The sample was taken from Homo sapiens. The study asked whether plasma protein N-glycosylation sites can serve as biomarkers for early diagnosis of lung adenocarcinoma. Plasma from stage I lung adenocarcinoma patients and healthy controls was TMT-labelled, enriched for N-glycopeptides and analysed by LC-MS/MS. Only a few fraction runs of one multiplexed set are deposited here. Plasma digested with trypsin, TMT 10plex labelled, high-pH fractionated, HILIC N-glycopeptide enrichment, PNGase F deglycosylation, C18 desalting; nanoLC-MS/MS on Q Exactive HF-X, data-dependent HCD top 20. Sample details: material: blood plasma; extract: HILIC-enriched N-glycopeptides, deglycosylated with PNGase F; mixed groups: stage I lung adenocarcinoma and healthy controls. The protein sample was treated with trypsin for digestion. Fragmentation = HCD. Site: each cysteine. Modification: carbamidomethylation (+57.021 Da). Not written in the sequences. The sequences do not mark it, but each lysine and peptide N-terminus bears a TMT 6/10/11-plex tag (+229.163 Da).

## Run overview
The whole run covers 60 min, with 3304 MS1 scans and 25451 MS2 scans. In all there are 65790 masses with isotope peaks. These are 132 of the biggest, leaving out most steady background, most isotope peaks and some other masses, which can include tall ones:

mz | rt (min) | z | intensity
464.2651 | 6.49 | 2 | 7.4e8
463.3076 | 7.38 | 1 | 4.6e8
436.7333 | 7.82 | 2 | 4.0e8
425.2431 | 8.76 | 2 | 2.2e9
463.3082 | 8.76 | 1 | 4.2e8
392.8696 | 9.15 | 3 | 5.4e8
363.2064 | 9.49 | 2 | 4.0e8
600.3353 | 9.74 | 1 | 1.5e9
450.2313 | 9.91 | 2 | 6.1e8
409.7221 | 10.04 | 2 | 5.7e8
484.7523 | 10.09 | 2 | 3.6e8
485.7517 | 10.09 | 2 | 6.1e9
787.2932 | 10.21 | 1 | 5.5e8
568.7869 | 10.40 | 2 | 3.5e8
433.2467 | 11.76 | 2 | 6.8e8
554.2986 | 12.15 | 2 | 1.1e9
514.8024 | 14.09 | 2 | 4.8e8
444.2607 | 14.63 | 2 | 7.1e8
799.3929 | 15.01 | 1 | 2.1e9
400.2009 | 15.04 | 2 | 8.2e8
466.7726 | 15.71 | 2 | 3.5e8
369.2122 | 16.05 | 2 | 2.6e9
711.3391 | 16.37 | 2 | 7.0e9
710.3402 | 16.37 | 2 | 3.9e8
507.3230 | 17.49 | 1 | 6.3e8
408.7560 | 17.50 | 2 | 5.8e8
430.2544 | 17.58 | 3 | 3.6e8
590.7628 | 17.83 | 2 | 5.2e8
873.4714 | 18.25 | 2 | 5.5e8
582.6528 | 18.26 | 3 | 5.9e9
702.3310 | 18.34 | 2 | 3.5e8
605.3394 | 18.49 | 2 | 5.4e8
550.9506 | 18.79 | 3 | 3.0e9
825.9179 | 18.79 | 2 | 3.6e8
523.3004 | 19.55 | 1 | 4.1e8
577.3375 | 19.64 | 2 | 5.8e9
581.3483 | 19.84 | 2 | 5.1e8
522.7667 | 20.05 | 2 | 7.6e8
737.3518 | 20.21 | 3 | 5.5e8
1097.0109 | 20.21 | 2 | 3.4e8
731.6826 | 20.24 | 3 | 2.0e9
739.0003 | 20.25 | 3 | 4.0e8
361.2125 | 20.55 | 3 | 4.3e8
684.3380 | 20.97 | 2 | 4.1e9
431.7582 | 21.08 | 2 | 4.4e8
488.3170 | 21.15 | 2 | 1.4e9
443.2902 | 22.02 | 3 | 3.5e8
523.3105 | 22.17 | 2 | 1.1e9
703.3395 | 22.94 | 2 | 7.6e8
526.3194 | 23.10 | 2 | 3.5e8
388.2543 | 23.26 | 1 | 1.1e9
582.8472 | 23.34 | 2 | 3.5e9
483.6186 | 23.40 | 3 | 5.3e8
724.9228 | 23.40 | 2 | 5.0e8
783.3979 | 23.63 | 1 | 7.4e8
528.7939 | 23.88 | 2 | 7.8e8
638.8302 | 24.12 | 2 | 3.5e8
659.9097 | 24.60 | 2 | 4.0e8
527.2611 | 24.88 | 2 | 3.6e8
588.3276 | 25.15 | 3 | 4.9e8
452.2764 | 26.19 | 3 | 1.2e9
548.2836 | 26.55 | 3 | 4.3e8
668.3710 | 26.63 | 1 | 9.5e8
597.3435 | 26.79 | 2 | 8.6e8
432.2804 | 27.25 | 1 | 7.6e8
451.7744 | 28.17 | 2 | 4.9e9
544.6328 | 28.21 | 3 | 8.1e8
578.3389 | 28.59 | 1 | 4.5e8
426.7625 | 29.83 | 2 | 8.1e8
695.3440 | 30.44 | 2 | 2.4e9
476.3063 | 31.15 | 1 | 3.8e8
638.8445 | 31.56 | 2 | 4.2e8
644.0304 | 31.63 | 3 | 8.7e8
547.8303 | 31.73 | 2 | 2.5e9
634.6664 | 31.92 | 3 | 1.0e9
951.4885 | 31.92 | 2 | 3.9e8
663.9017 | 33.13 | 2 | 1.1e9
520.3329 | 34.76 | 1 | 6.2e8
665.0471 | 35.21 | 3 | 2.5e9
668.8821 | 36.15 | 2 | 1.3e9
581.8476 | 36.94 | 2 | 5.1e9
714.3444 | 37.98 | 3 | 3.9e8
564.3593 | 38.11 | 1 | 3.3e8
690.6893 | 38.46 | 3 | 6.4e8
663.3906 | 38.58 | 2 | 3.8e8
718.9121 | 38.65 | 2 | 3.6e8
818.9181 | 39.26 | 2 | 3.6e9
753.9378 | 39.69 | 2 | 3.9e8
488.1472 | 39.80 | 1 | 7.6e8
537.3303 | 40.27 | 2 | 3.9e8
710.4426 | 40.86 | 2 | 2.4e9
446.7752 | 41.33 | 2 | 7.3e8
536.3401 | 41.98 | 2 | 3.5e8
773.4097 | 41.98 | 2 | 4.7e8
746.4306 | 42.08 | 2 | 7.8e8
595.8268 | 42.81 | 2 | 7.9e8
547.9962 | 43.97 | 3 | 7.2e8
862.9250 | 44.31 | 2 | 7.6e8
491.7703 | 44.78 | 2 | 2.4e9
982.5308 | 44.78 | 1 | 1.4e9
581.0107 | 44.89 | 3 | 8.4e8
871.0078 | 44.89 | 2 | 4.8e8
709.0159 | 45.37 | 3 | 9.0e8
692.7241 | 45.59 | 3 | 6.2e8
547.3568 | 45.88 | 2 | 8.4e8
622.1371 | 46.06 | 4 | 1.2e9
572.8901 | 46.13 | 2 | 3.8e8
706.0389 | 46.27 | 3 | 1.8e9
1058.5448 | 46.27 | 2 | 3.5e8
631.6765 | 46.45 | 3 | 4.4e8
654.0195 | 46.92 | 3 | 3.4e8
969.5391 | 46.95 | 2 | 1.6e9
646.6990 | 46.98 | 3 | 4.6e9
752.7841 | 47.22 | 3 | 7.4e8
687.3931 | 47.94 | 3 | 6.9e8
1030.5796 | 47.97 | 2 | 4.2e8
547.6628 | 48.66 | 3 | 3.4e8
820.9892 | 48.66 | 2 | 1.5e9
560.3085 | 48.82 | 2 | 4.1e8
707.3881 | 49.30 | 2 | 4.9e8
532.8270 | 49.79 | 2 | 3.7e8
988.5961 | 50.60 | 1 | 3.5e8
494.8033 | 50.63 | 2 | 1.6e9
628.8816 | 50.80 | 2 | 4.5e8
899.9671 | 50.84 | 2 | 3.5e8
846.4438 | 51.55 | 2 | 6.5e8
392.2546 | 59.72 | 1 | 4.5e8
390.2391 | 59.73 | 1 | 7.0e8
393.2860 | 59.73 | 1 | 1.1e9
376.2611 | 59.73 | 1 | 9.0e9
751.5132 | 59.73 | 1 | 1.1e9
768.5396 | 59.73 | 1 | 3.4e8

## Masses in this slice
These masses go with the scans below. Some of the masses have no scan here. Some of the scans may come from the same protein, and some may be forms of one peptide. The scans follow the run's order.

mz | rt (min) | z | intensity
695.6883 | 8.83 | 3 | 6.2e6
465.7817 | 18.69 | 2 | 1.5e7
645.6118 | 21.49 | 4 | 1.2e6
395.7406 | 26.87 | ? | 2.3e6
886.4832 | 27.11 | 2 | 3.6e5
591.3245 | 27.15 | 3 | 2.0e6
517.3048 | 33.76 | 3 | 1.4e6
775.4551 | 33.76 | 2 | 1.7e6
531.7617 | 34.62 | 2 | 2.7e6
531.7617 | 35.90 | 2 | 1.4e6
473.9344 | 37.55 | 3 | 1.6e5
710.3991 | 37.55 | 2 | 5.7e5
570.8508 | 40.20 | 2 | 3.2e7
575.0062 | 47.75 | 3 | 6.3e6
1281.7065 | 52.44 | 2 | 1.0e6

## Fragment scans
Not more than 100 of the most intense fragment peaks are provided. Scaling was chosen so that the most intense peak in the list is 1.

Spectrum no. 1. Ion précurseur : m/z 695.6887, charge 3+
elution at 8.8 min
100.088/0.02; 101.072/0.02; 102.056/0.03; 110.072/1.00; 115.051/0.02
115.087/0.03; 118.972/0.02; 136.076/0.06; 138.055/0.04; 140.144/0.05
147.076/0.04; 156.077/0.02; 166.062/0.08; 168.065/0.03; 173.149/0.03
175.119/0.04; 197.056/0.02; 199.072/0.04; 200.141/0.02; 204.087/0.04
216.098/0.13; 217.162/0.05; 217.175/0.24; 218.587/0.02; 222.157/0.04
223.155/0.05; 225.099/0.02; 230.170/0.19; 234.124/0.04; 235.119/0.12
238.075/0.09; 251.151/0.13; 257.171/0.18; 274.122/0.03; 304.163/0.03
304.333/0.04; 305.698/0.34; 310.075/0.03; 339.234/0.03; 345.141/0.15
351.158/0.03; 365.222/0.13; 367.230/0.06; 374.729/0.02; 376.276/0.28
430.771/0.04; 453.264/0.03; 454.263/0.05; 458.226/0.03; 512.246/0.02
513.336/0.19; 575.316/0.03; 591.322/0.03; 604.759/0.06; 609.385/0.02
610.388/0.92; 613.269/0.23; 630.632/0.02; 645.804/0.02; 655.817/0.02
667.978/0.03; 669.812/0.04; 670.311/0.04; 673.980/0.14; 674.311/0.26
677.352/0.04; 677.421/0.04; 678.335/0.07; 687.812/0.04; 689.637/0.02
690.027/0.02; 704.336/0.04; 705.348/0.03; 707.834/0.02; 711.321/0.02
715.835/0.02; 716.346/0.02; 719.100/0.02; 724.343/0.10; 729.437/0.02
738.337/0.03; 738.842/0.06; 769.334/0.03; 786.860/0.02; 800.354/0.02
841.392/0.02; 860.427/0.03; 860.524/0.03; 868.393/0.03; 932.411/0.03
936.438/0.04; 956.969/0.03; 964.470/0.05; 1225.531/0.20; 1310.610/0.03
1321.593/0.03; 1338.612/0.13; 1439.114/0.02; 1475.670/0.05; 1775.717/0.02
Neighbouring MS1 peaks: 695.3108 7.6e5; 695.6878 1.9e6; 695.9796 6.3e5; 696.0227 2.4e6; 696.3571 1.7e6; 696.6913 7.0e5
Assignments:
110.072 → Imm-H
223.155 → int LH-CO
225.099 → int SH
230.170 → tag ion
235.119 → int HP
251.151 → int LH
257.171 → y2²⁺
305.698 → y3²⁺
339.234 → a1
367.230 → b1
376.276 → y1
430.771 → y5²⁺
454.263 → b2
513.336 → y2
575.316 → y8²⁺
591.322 → b3
610.388 → y3
729.437 → y4-H2O
860.524 → y5
Rank 1: HSHN[+0.9840]NNSSDLHPHK via the M+2 peak
Est. probability: 0.35
Other contenders: HSHNNN[+0.9840]SSDLHPHK via the M+2 peak, 0.30; HSHNN[+0.9840]NSSDLHPHK via the M+2 peak, 0.20; another sequence or form, 0.15
From: Histidine-rich glycoprotein (HRG, P04196)

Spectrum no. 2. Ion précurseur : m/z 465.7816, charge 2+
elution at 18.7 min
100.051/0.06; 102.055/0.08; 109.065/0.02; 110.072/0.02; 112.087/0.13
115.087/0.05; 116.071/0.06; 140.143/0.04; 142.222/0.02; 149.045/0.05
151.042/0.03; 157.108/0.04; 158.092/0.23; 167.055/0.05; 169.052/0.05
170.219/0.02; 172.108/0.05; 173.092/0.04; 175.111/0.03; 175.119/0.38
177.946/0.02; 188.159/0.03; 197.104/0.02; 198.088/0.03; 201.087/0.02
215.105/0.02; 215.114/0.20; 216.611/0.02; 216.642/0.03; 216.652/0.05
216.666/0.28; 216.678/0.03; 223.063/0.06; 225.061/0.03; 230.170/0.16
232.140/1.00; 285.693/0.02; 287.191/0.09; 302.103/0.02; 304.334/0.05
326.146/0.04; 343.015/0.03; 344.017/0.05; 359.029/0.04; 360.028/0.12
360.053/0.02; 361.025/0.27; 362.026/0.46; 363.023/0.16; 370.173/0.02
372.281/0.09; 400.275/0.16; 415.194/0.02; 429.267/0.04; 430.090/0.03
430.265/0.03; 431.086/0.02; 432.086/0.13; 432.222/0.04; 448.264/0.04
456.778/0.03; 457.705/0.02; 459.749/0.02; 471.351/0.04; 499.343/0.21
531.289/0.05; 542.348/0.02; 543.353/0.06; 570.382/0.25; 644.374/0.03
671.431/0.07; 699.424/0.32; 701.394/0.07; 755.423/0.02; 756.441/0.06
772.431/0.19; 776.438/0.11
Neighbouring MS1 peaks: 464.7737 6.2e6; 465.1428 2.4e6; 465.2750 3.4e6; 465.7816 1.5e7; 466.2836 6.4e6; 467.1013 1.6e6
Assignments:
102.055 → Imm-E
112.087 → Imm-R-NH3
157.108 → y1-H2O
158.092 → y1-NH3
173.092 → int AE-CO
175.119 → y1
201.087 → int AE
215.114 → y2-NH3
216.611 → y4²⁺
230.170 → tag ion
232.140 → y2
287.191 → b1
372.281 → a2
400.275 → b2
415.194 → y4-NH3
432.222 → y4
456.778 → p-H2O²⁺
471.351 → a3
499.343 → b3
531.289 → y5
570.382 → b4
644.374 → y6
671.431 → a5
699.424 → b5
756.441 → b6
Rank 1: GIVAEGR
Est. probability: 0.98
From: Antithrombin-III (SERPINC1, P01008)

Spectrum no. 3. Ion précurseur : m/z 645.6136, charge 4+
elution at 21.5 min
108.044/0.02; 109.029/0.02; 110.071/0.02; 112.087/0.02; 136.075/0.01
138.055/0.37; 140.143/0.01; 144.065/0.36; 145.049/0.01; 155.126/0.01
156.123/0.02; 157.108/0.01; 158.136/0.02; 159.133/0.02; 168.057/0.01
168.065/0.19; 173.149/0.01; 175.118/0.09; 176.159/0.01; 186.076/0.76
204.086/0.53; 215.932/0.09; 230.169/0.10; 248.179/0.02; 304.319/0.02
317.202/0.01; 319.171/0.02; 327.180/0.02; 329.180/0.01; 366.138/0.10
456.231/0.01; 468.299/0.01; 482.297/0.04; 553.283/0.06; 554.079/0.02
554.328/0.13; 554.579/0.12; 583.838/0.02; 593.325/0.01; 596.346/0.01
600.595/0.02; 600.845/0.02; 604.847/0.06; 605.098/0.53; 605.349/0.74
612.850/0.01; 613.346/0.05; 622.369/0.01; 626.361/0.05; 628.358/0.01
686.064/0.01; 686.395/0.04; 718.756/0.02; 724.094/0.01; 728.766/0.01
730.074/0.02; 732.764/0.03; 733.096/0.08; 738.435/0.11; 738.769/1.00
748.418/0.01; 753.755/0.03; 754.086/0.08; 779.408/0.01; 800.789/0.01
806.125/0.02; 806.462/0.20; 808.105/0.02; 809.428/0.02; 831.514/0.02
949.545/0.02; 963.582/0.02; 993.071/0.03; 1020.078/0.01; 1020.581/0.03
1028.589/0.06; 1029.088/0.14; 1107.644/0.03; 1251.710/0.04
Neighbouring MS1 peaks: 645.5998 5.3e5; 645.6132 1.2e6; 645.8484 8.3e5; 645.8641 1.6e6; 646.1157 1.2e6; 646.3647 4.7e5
Assignments:
110.071 → Imm-H
112.087 → Imm-R-NH3
138.055 → ox HexNAc fragment
144.065 → ox HexNAc fragment
157.108 → y1-H2O
168.065 → ox HexNAc-2H2O
175.118 → y1
186.076 → ox HexNAc-H2O
204.086 → ox HexNAc
230.169 → tag ion
317.202 → b1
319.171 → y3
366.138 → ox HexHexNAc
456.231 → y4
482.297 → b5²⁺
553.283 → y5
554.328 → Y0⁴⁺
554.579 → Y0⁴⁺ isotope
605.098 → Y1⁴⁺
605.349 → Y1⁴⁺ isotope
626.361 → y9²⁺
738.769 → Y0³⁺
806.462 → Y1³⁺
831.514 → b9²⁺
949.545 → y13²⁺
963.582 → b5
1020.581 → b13²⁺
1107.644 → Y0²⁺
1251.710 → y9
Rank 1: SSTTKPPFKPHGSR with O-linked sugar of composition HexNAc1Hex1 (+365.132 Da); the site is not settled
Est. probability: 0.90
From: Histidine-rich glycoprotein (HRG, P04196)

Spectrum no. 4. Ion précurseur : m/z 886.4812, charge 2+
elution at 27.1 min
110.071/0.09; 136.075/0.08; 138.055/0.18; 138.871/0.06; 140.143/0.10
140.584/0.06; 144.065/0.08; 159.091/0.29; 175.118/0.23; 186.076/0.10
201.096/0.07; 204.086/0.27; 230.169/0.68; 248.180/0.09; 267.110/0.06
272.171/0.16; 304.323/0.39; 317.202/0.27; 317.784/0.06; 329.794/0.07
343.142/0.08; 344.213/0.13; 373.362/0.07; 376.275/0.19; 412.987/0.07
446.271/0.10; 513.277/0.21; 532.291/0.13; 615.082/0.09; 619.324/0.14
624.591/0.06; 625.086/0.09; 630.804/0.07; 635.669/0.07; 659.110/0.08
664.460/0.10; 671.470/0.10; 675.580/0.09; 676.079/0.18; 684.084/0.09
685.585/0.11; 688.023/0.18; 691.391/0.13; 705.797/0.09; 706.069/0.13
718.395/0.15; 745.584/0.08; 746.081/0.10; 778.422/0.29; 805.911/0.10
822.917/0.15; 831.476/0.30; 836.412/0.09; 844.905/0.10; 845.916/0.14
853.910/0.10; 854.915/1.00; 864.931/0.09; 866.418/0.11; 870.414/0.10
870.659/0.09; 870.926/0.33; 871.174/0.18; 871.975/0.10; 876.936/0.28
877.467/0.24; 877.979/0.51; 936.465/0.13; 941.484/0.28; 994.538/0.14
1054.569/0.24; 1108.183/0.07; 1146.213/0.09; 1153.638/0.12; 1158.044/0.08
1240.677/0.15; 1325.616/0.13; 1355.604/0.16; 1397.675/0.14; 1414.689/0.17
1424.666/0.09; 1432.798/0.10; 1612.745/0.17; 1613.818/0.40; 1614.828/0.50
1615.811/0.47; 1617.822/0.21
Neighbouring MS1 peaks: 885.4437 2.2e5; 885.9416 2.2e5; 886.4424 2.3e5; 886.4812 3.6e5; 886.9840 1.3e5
Assignments:
136.075 → Imm-Y
230.169 → tag ion
317.202 → b1
376.275 → y1
532.291 → b3
619.324 → b4
691.391 → y4
718.395 → b5
778.422 → y5
831.476 → b6
877.467 → p-H2O²⁺
941.484 → y6
994.538 → b7
1054.569 → y7
1153.638 → y8
1240.677 → y9
Rank 1: SSQSVLYSSNNK
Est. probability: 0.99
From: Immunoglobulin kappa variable 4-1 (IGKV4-1, P06312)

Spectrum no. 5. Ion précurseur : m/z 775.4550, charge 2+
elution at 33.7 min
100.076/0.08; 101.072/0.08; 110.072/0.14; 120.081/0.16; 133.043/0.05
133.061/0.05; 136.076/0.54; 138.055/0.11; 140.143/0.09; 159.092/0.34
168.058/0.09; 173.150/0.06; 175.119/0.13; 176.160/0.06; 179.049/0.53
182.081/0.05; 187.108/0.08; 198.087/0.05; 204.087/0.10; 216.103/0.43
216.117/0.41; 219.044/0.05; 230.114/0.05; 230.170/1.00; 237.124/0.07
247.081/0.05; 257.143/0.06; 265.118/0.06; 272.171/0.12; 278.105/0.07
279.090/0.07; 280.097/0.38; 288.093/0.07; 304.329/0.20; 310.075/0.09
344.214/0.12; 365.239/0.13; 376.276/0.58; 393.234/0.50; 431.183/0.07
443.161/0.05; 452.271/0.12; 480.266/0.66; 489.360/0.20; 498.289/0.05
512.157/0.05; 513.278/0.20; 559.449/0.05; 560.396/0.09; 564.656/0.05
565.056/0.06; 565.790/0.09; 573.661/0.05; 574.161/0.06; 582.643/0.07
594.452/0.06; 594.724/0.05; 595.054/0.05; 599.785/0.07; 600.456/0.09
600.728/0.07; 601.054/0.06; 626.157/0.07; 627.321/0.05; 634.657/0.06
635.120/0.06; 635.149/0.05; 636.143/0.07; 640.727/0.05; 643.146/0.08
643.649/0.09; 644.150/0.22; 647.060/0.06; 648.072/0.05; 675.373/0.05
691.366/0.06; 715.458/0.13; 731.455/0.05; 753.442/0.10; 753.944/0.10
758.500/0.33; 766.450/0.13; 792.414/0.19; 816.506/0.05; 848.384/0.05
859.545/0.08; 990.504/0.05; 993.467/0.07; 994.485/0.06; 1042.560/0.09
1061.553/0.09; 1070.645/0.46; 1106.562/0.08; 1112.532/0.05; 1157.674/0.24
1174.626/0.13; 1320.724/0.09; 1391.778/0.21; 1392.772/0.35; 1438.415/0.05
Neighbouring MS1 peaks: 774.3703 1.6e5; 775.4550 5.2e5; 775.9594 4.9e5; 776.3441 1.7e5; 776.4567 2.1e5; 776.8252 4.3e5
Assignments:
136.076 → Imm-Y
230.170 → tag ion
365.239 → a1
376.276 → y1
393.234 → b1
452.271 → a2
480.266 → b2
489.360 → y2
560.396 → y3
691.366 → b5
758.500 → y5
766.450 → p-H2O²⁺
792.414 → b6
859.545 → y6
990.504 → b8
1061.553 → b9
1070.645 → y9
1157.674 → y10
1174.626 → b10
Rank 1: YSPGGTPTAIK
Est. probability: 0.99
From: Plasma kallikrein (KLKB1, P03952)

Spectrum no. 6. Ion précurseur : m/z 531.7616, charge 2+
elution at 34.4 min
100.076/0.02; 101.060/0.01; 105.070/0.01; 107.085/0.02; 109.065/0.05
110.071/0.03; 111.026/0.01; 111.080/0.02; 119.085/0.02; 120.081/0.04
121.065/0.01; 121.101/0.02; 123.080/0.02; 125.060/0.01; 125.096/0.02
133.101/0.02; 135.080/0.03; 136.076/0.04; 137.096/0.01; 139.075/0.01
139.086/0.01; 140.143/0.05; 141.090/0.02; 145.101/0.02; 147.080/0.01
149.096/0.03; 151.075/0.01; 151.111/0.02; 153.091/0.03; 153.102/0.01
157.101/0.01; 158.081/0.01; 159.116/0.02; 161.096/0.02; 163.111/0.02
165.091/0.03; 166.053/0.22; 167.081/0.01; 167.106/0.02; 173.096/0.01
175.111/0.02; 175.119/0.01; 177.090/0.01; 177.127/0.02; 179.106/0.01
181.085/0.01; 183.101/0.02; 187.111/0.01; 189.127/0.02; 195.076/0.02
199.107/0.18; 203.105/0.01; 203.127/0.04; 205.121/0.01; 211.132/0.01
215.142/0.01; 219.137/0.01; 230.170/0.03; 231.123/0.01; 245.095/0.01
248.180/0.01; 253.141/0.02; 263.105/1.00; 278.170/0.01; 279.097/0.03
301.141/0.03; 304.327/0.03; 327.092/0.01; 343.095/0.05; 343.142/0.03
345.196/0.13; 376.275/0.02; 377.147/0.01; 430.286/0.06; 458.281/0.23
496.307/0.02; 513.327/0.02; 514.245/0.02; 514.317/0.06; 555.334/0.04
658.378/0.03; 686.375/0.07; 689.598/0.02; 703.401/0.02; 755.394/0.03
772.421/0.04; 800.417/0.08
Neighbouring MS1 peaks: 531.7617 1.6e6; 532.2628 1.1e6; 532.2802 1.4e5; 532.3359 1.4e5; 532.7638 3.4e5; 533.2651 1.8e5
Assignments:
166.053 → y1
199.107 → y2-CH4SO
230.170 → tag ion
245.095 → y2-H2O
263.105 → y2
343.142 → int PMN
345.196 → b1
377.147 → y3
430.286 → a2
458.281 → b2
555.334 → b3
658.378 → a4
686.375 → b4
772.421 → a5
800.417 → b5
Rank 1: DIPMNPM[+15.9949]
Est. probability: 0.98
From: Antithrombin-III (SERPINC1, P01008)

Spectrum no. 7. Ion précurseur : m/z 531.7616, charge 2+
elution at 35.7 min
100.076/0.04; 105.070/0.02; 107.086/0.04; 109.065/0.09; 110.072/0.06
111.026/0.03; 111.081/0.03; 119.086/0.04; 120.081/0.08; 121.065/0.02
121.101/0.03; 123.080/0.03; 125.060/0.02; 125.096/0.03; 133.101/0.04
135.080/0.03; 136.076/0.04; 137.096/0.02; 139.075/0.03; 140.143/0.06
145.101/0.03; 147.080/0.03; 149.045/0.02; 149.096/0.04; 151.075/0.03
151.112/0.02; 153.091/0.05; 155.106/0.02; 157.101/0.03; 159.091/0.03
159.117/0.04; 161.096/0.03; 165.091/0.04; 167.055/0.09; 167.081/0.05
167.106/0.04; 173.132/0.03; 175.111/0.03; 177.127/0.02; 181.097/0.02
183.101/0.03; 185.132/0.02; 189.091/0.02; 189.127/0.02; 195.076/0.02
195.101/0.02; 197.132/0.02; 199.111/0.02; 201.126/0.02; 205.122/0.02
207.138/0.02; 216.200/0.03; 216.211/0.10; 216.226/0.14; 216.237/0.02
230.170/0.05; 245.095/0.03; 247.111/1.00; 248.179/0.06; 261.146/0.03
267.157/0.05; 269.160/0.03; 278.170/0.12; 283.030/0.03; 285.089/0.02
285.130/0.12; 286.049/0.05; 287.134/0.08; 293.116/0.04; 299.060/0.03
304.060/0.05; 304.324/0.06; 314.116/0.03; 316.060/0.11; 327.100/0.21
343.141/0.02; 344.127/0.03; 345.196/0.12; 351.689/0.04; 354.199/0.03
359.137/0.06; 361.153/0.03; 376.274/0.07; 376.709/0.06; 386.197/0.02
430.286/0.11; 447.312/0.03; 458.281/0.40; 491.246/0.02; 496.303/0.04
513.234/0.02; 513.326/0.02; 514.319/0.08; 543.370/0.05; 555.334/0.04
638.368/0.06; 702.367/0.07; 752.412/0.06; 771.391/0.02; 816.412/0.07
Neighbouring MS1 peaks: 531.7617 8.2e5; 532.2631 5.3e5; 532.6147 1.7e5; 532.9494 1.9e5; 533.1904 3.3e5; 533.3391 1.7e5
Same precursor as scan 6. A modification may sit on another residue here, which would move the fragments between the two sites. Recurring here: that scan's b1, b2 and b3.
Assignments:
230.170 → tag ion
247.111 → y2
343.141 → y3-H2O
344.127 → y3-NH3
345.196 → b1
359.137 → int PM[+15.9949]N
361.153 → y3
430.286 → a2
458.281 → b2
555.334 → b3
638.368 → b4-CH4SO
702.367 → b4
752.412 → b5-CH4SO
816.412 → b5
Rank 1: DIPM[+15.9949]NPM
Est. probability: 0.95
From: Antithrombin-III (SERPINC1, P01008)

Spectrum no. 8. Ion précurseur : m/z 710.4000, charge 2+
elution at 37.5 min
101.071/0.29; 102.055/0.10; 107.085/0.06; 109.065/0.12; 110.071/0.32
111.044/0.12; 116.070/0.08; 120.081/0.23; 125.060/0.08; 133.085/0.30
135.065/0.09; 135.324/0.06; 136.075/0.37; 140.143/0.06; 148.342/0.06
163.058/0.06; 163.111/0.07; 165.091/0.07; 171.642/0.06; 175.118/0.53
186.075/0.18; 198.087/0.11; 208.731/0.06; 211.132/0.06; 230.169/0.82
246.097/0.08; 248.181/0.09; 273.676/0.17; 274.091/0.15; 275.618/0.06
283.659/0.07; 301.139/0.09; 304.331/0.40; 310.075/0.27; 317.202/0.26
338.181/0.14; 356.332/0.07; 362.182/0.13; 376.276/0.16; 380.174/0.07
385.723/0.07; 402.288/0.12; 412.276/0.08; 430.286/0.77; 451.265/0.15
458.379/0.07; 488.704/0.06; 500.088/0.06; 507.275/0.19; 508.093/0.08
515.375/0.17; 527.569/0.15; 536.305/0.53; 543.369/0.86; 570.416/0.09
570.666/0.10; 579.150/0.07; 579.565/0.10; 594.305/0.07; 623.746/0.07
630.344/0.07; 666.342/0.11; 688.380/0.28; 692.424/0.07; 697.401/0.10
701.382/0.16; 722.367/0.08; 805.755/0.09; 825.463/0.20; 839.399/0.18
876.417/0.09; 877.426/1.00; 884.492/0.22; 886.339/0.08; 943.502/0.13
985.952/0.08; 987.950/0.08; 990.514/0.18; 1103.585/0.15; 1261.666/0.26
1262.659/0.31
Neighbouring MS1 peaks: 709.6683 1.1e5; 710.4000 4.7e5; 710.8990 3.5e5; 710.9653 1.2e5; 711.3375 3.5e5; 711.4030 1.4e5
Assignments:
102.055 → Imm-E
230.169 → tag ion
317.202 → b1
376.276 → y1
402.288 → a2
412.276 → b2-H2O
430.286 → b2
515.375 → a3
536.305 → y2
543.369 → b3
877.426 → y5
884.492 → b6
990.514 → y6
1103.585 → y7
Rank 1: SLLPEDCK
Est. probability: 0.95
From: Plasma kallikrein (KLKB1, P03952)

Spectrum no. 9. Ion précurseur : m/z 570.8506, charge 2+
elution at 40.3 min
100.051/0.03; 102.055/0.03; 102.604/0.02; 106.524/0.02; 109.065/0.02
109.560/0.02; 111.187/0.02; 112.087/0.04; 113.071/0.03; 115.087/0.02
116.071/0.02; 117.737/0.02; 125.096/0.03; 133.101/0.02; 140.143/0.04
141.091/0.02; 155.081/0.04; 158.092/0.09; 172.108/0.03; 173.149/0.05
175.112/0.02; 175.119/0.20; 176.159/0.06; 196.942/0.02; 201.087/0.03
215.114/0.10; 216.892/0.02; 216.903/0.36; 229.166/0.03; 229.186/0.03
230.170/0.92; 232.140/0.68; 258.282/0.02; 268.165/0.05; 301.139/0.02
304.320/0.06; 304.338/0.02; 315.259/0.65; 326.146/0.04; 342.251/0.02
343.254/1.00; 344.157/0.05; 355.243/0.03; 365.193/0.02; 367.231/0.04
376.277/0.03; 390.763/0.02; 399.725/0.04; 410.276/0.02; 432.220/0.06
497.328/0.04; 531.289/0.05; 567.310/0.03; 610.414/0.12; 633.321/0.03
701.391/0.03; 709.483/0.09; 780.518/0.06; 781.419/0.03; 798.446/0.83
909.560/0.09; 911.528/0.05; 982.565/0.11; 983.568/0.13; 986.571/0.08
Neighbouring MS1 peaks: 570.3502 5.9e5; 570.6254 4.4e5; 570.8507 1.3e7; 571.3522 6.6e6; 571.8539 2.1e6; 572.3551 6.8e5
Compared with scan 2, this peptide measures about 210.14 Da heavier. Shared peaks include scan 2's y1, y2, y4 and y5. Shifted by that mass: scan 2's b1 to 497.328 (b3 here), b2 to 610.414 (b4 here), b3 to 709.483 (b5 here), b4 to 780.518 (b6 here), b5 to 909.560 (b7 here).
Assignments:
102.055 → Imm-E
112.087 → Imm-R-NH3
155.081 → int PG
158.092 → y1-NH3
175.119 → y1
201.087 → int AE
215.114 → y2-NH3
230.170 → tag ion
232.140 → y2
268.165 → int PGI
315.259 → a1
343.254 → b1
344.157 → y3-NH3
367.231 → int PGIV
399.725 → y8²⁺
432.220 → y4
497.328 → b3
531.289 → y5
567.310 → int PGIVAE
610.414 → b4
701.391 → y7
709.483 → b5
780.518 → b6
781.419 → y8-NH3
798.446 → y8
909.560 → b7
Rank 1: LPGIVAEGR
Est. probability: 0.99
From: Antithrombin-III (SERPINC1, P01008)

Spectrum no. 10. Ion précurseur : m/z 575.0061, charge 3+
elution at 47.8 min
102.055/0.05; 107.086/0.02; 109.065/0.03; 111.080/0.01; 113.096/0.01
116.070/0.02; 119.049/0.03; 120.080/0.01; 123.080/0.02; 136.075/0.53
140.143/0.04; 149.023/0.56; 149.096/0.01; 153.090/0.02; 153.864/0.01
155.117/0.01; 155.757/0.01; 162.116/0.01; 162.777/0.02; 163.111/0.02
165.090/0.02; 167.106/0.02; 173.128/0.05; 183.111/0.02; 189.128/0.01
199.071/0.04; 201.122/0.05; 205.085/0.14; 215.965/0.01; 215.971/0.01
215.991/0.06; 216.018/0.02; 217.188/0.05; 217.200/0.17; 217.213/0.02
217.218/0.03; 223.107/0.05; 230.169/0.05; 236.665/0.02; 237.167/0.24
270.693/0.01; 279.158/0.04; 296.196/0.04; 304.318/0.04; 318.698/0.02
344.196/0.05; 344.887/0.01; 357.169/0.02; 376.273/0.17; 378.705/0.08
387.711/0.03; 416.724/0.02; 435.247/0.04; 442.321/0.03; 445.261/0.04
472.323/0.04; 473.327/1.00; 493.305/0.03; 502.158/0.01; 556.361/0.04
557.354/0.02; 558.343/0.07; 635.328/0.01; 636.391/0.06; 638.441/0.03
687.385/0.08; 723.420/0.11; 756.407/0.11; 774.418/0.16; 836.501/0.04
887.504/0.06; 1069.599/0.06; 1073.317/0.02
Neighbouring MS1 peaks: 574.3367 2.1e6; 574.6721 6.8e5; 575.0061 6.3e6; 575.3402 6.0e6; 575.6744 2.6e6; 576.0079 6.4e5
Assignments:
102.055 → Imm-E
136.075 → Imm-Y
173.128 → int SI-CO
183.111 → int SI-H2O
201.122 → int SI
230.169 → tag ion
237.167 → y2²⁺
318.698 → y3²⁺
376.273 → y1
445.261 → b2
473.327 → y2
558.343 → b3
636.391 → y3
687.385 → b4
723.420 → y4
756.407 → b5-H2O
774.418 → b5
836.501 → y5
887.504 → b6
1069.599 → b8-H2O
Rank 1: TNLESILSYPK
Est. probability: 0.99
From: Plasma protease C1 inhibitor (SERPING1, P05155)

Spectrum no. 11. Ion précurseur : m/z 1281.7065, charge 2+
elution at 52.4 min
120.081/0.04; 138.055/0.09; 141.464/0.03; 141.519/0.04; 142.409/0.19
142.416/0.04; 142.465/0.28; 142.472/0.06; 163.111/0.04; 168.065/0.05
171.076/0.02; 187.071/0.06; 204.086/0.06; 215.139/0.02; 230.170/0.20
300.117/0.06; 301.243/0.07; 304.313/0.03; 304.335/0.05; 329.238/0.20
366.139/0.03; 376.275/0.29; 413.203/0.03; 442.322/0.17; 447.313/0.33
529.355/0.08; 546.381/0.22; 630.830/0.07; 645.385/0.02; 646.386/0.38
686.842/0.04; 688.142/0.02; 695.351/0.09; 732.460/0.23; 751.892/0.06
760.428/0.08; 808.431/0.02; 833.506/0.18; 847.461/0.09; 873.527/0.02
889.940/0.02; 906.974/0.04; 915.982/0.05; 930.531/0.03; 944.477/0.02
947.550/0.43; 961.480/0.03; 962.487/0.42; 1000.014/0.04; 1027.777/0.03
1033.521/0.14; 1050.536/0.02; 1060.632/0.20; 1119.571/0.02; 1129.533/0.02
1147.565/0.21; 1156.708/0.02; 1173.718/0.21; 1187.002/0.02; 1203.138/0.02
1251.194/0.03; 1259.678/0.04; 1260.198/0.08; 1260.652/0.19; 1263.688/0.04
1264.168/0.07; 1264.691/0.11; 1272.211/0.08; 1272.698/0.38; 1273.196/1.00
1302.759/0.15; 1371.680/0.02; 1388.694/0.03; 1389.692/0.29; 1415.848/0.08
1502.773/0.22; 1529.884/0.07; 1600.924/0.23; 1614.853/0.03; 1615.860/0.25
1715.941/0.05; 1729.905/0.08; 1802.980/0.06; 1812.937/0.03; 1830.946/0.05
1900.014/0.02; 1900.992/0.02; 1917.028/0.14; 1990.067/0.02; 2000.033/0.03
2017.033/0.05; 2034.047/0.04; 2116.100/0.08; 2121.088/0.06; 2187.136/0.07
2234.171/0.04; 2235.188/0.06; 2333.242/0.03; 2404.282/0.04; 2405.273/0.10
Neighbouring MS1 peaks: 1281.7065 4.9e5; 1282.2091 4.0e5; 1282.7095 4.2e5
Assignments:
230.170 → tag ion
301.243 → a1
329.238 → b1
376.275 → y1
442.322 → b2
447.313 → y2
529.355 → b3
546.381 → y3
732.460 → y4
833.506 → y5
930.531 → y6-NH3
947.550 → y6
1060.632 → y7
1173.718 → y8
1302.759 → y9
1415.848 → y10
1529.884 → y11
1600.924 → y12
1715.941 → y13
1802.980 → y14
1900.014 → y15-NH3
1917.028 → y15
Rank 1: VLSN[+0.9840]NSDANLELINTWVAK via the M+2 peak
Est. probability: 0.60
Other contenders: VLSNN[+0.9840]SDANLELINTWVAK via the M+2 peak, 0.25; VLSNNSDANLELINTWVAK via the M+3 peak, 0.05
From: Plasma protease C1 inhibitor (SERPING1, P05155)

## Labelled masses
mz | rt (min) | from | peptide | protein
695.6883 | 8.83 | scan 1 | HSHN[+0.9840]NNSSDLHPHK via the M+2 peak (uncertain) | HRG
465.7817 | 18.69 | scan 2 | GIVAEGR | SERPINC1
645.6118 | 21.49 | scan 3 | SSTTKPPFKPHGSR plus O-linked sugar of composition HexNAc1Hex1 (+365.132 Da), site not determined | HRG
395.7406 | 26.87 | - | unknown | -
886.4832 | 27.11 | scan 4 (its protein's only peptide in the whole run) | SSQSVLYSSNNK | IGKV4-1 (rests on one peptide)
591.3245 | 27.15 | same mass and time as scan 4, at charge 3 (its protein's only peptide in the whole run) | SSQSVLYSSNNK | IGKV4-1 (rests on one peptide)
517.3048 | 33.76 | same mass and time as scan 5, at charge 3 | YSPGGTPTAIK | KLKB1
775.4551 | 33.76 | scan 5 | YSPGGTPTAIK | KLKB1
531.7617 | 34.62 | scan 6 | DIPMNPM[+15.9949] | SERPINC1
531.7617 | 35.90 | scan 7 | DIPM[+15.9949]NPM | SERPINC1
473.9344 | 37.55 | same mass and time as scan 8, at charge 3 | SLLPEDCK | KLKB1
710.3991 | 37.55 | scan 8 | SLLPEDCK | KLKB1
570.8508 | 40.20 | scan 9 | LPGIVAEGR | SERPINC1
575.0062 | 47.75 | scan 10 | TNLESILSYPK | SERPING1
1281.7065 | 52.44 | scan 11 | VLSN[+0.9840]NSDANLELINTWVAK via the M+2 peak (uncertain) | SERPING1

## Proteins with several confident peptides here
- Scans 1 and 3: 2 peptides of Histidine-rich glycoprotein (HRG, P04196). These scans cover residues 271-284 and 340-353 of its 525 residues.
- Scans 2, 6, 7 and 9: 3 peptides of Antithrombin-III (SERPINC1, P01008). These scans cover residues 46-52 and 383-391 of its 464 residues.
- Scans 5 and 8: 2 peptides of Plasma kallikrein (KLKB1, P03952). These scans cover residues 170-180 and 334-341 of its 638 residues.
- Scans 10 and 11: 2 peptides of Plasma protease C1 inhibitor (SERPING1, P05155). These scans cover residues 191-201 and 250-268 of its 500 residues.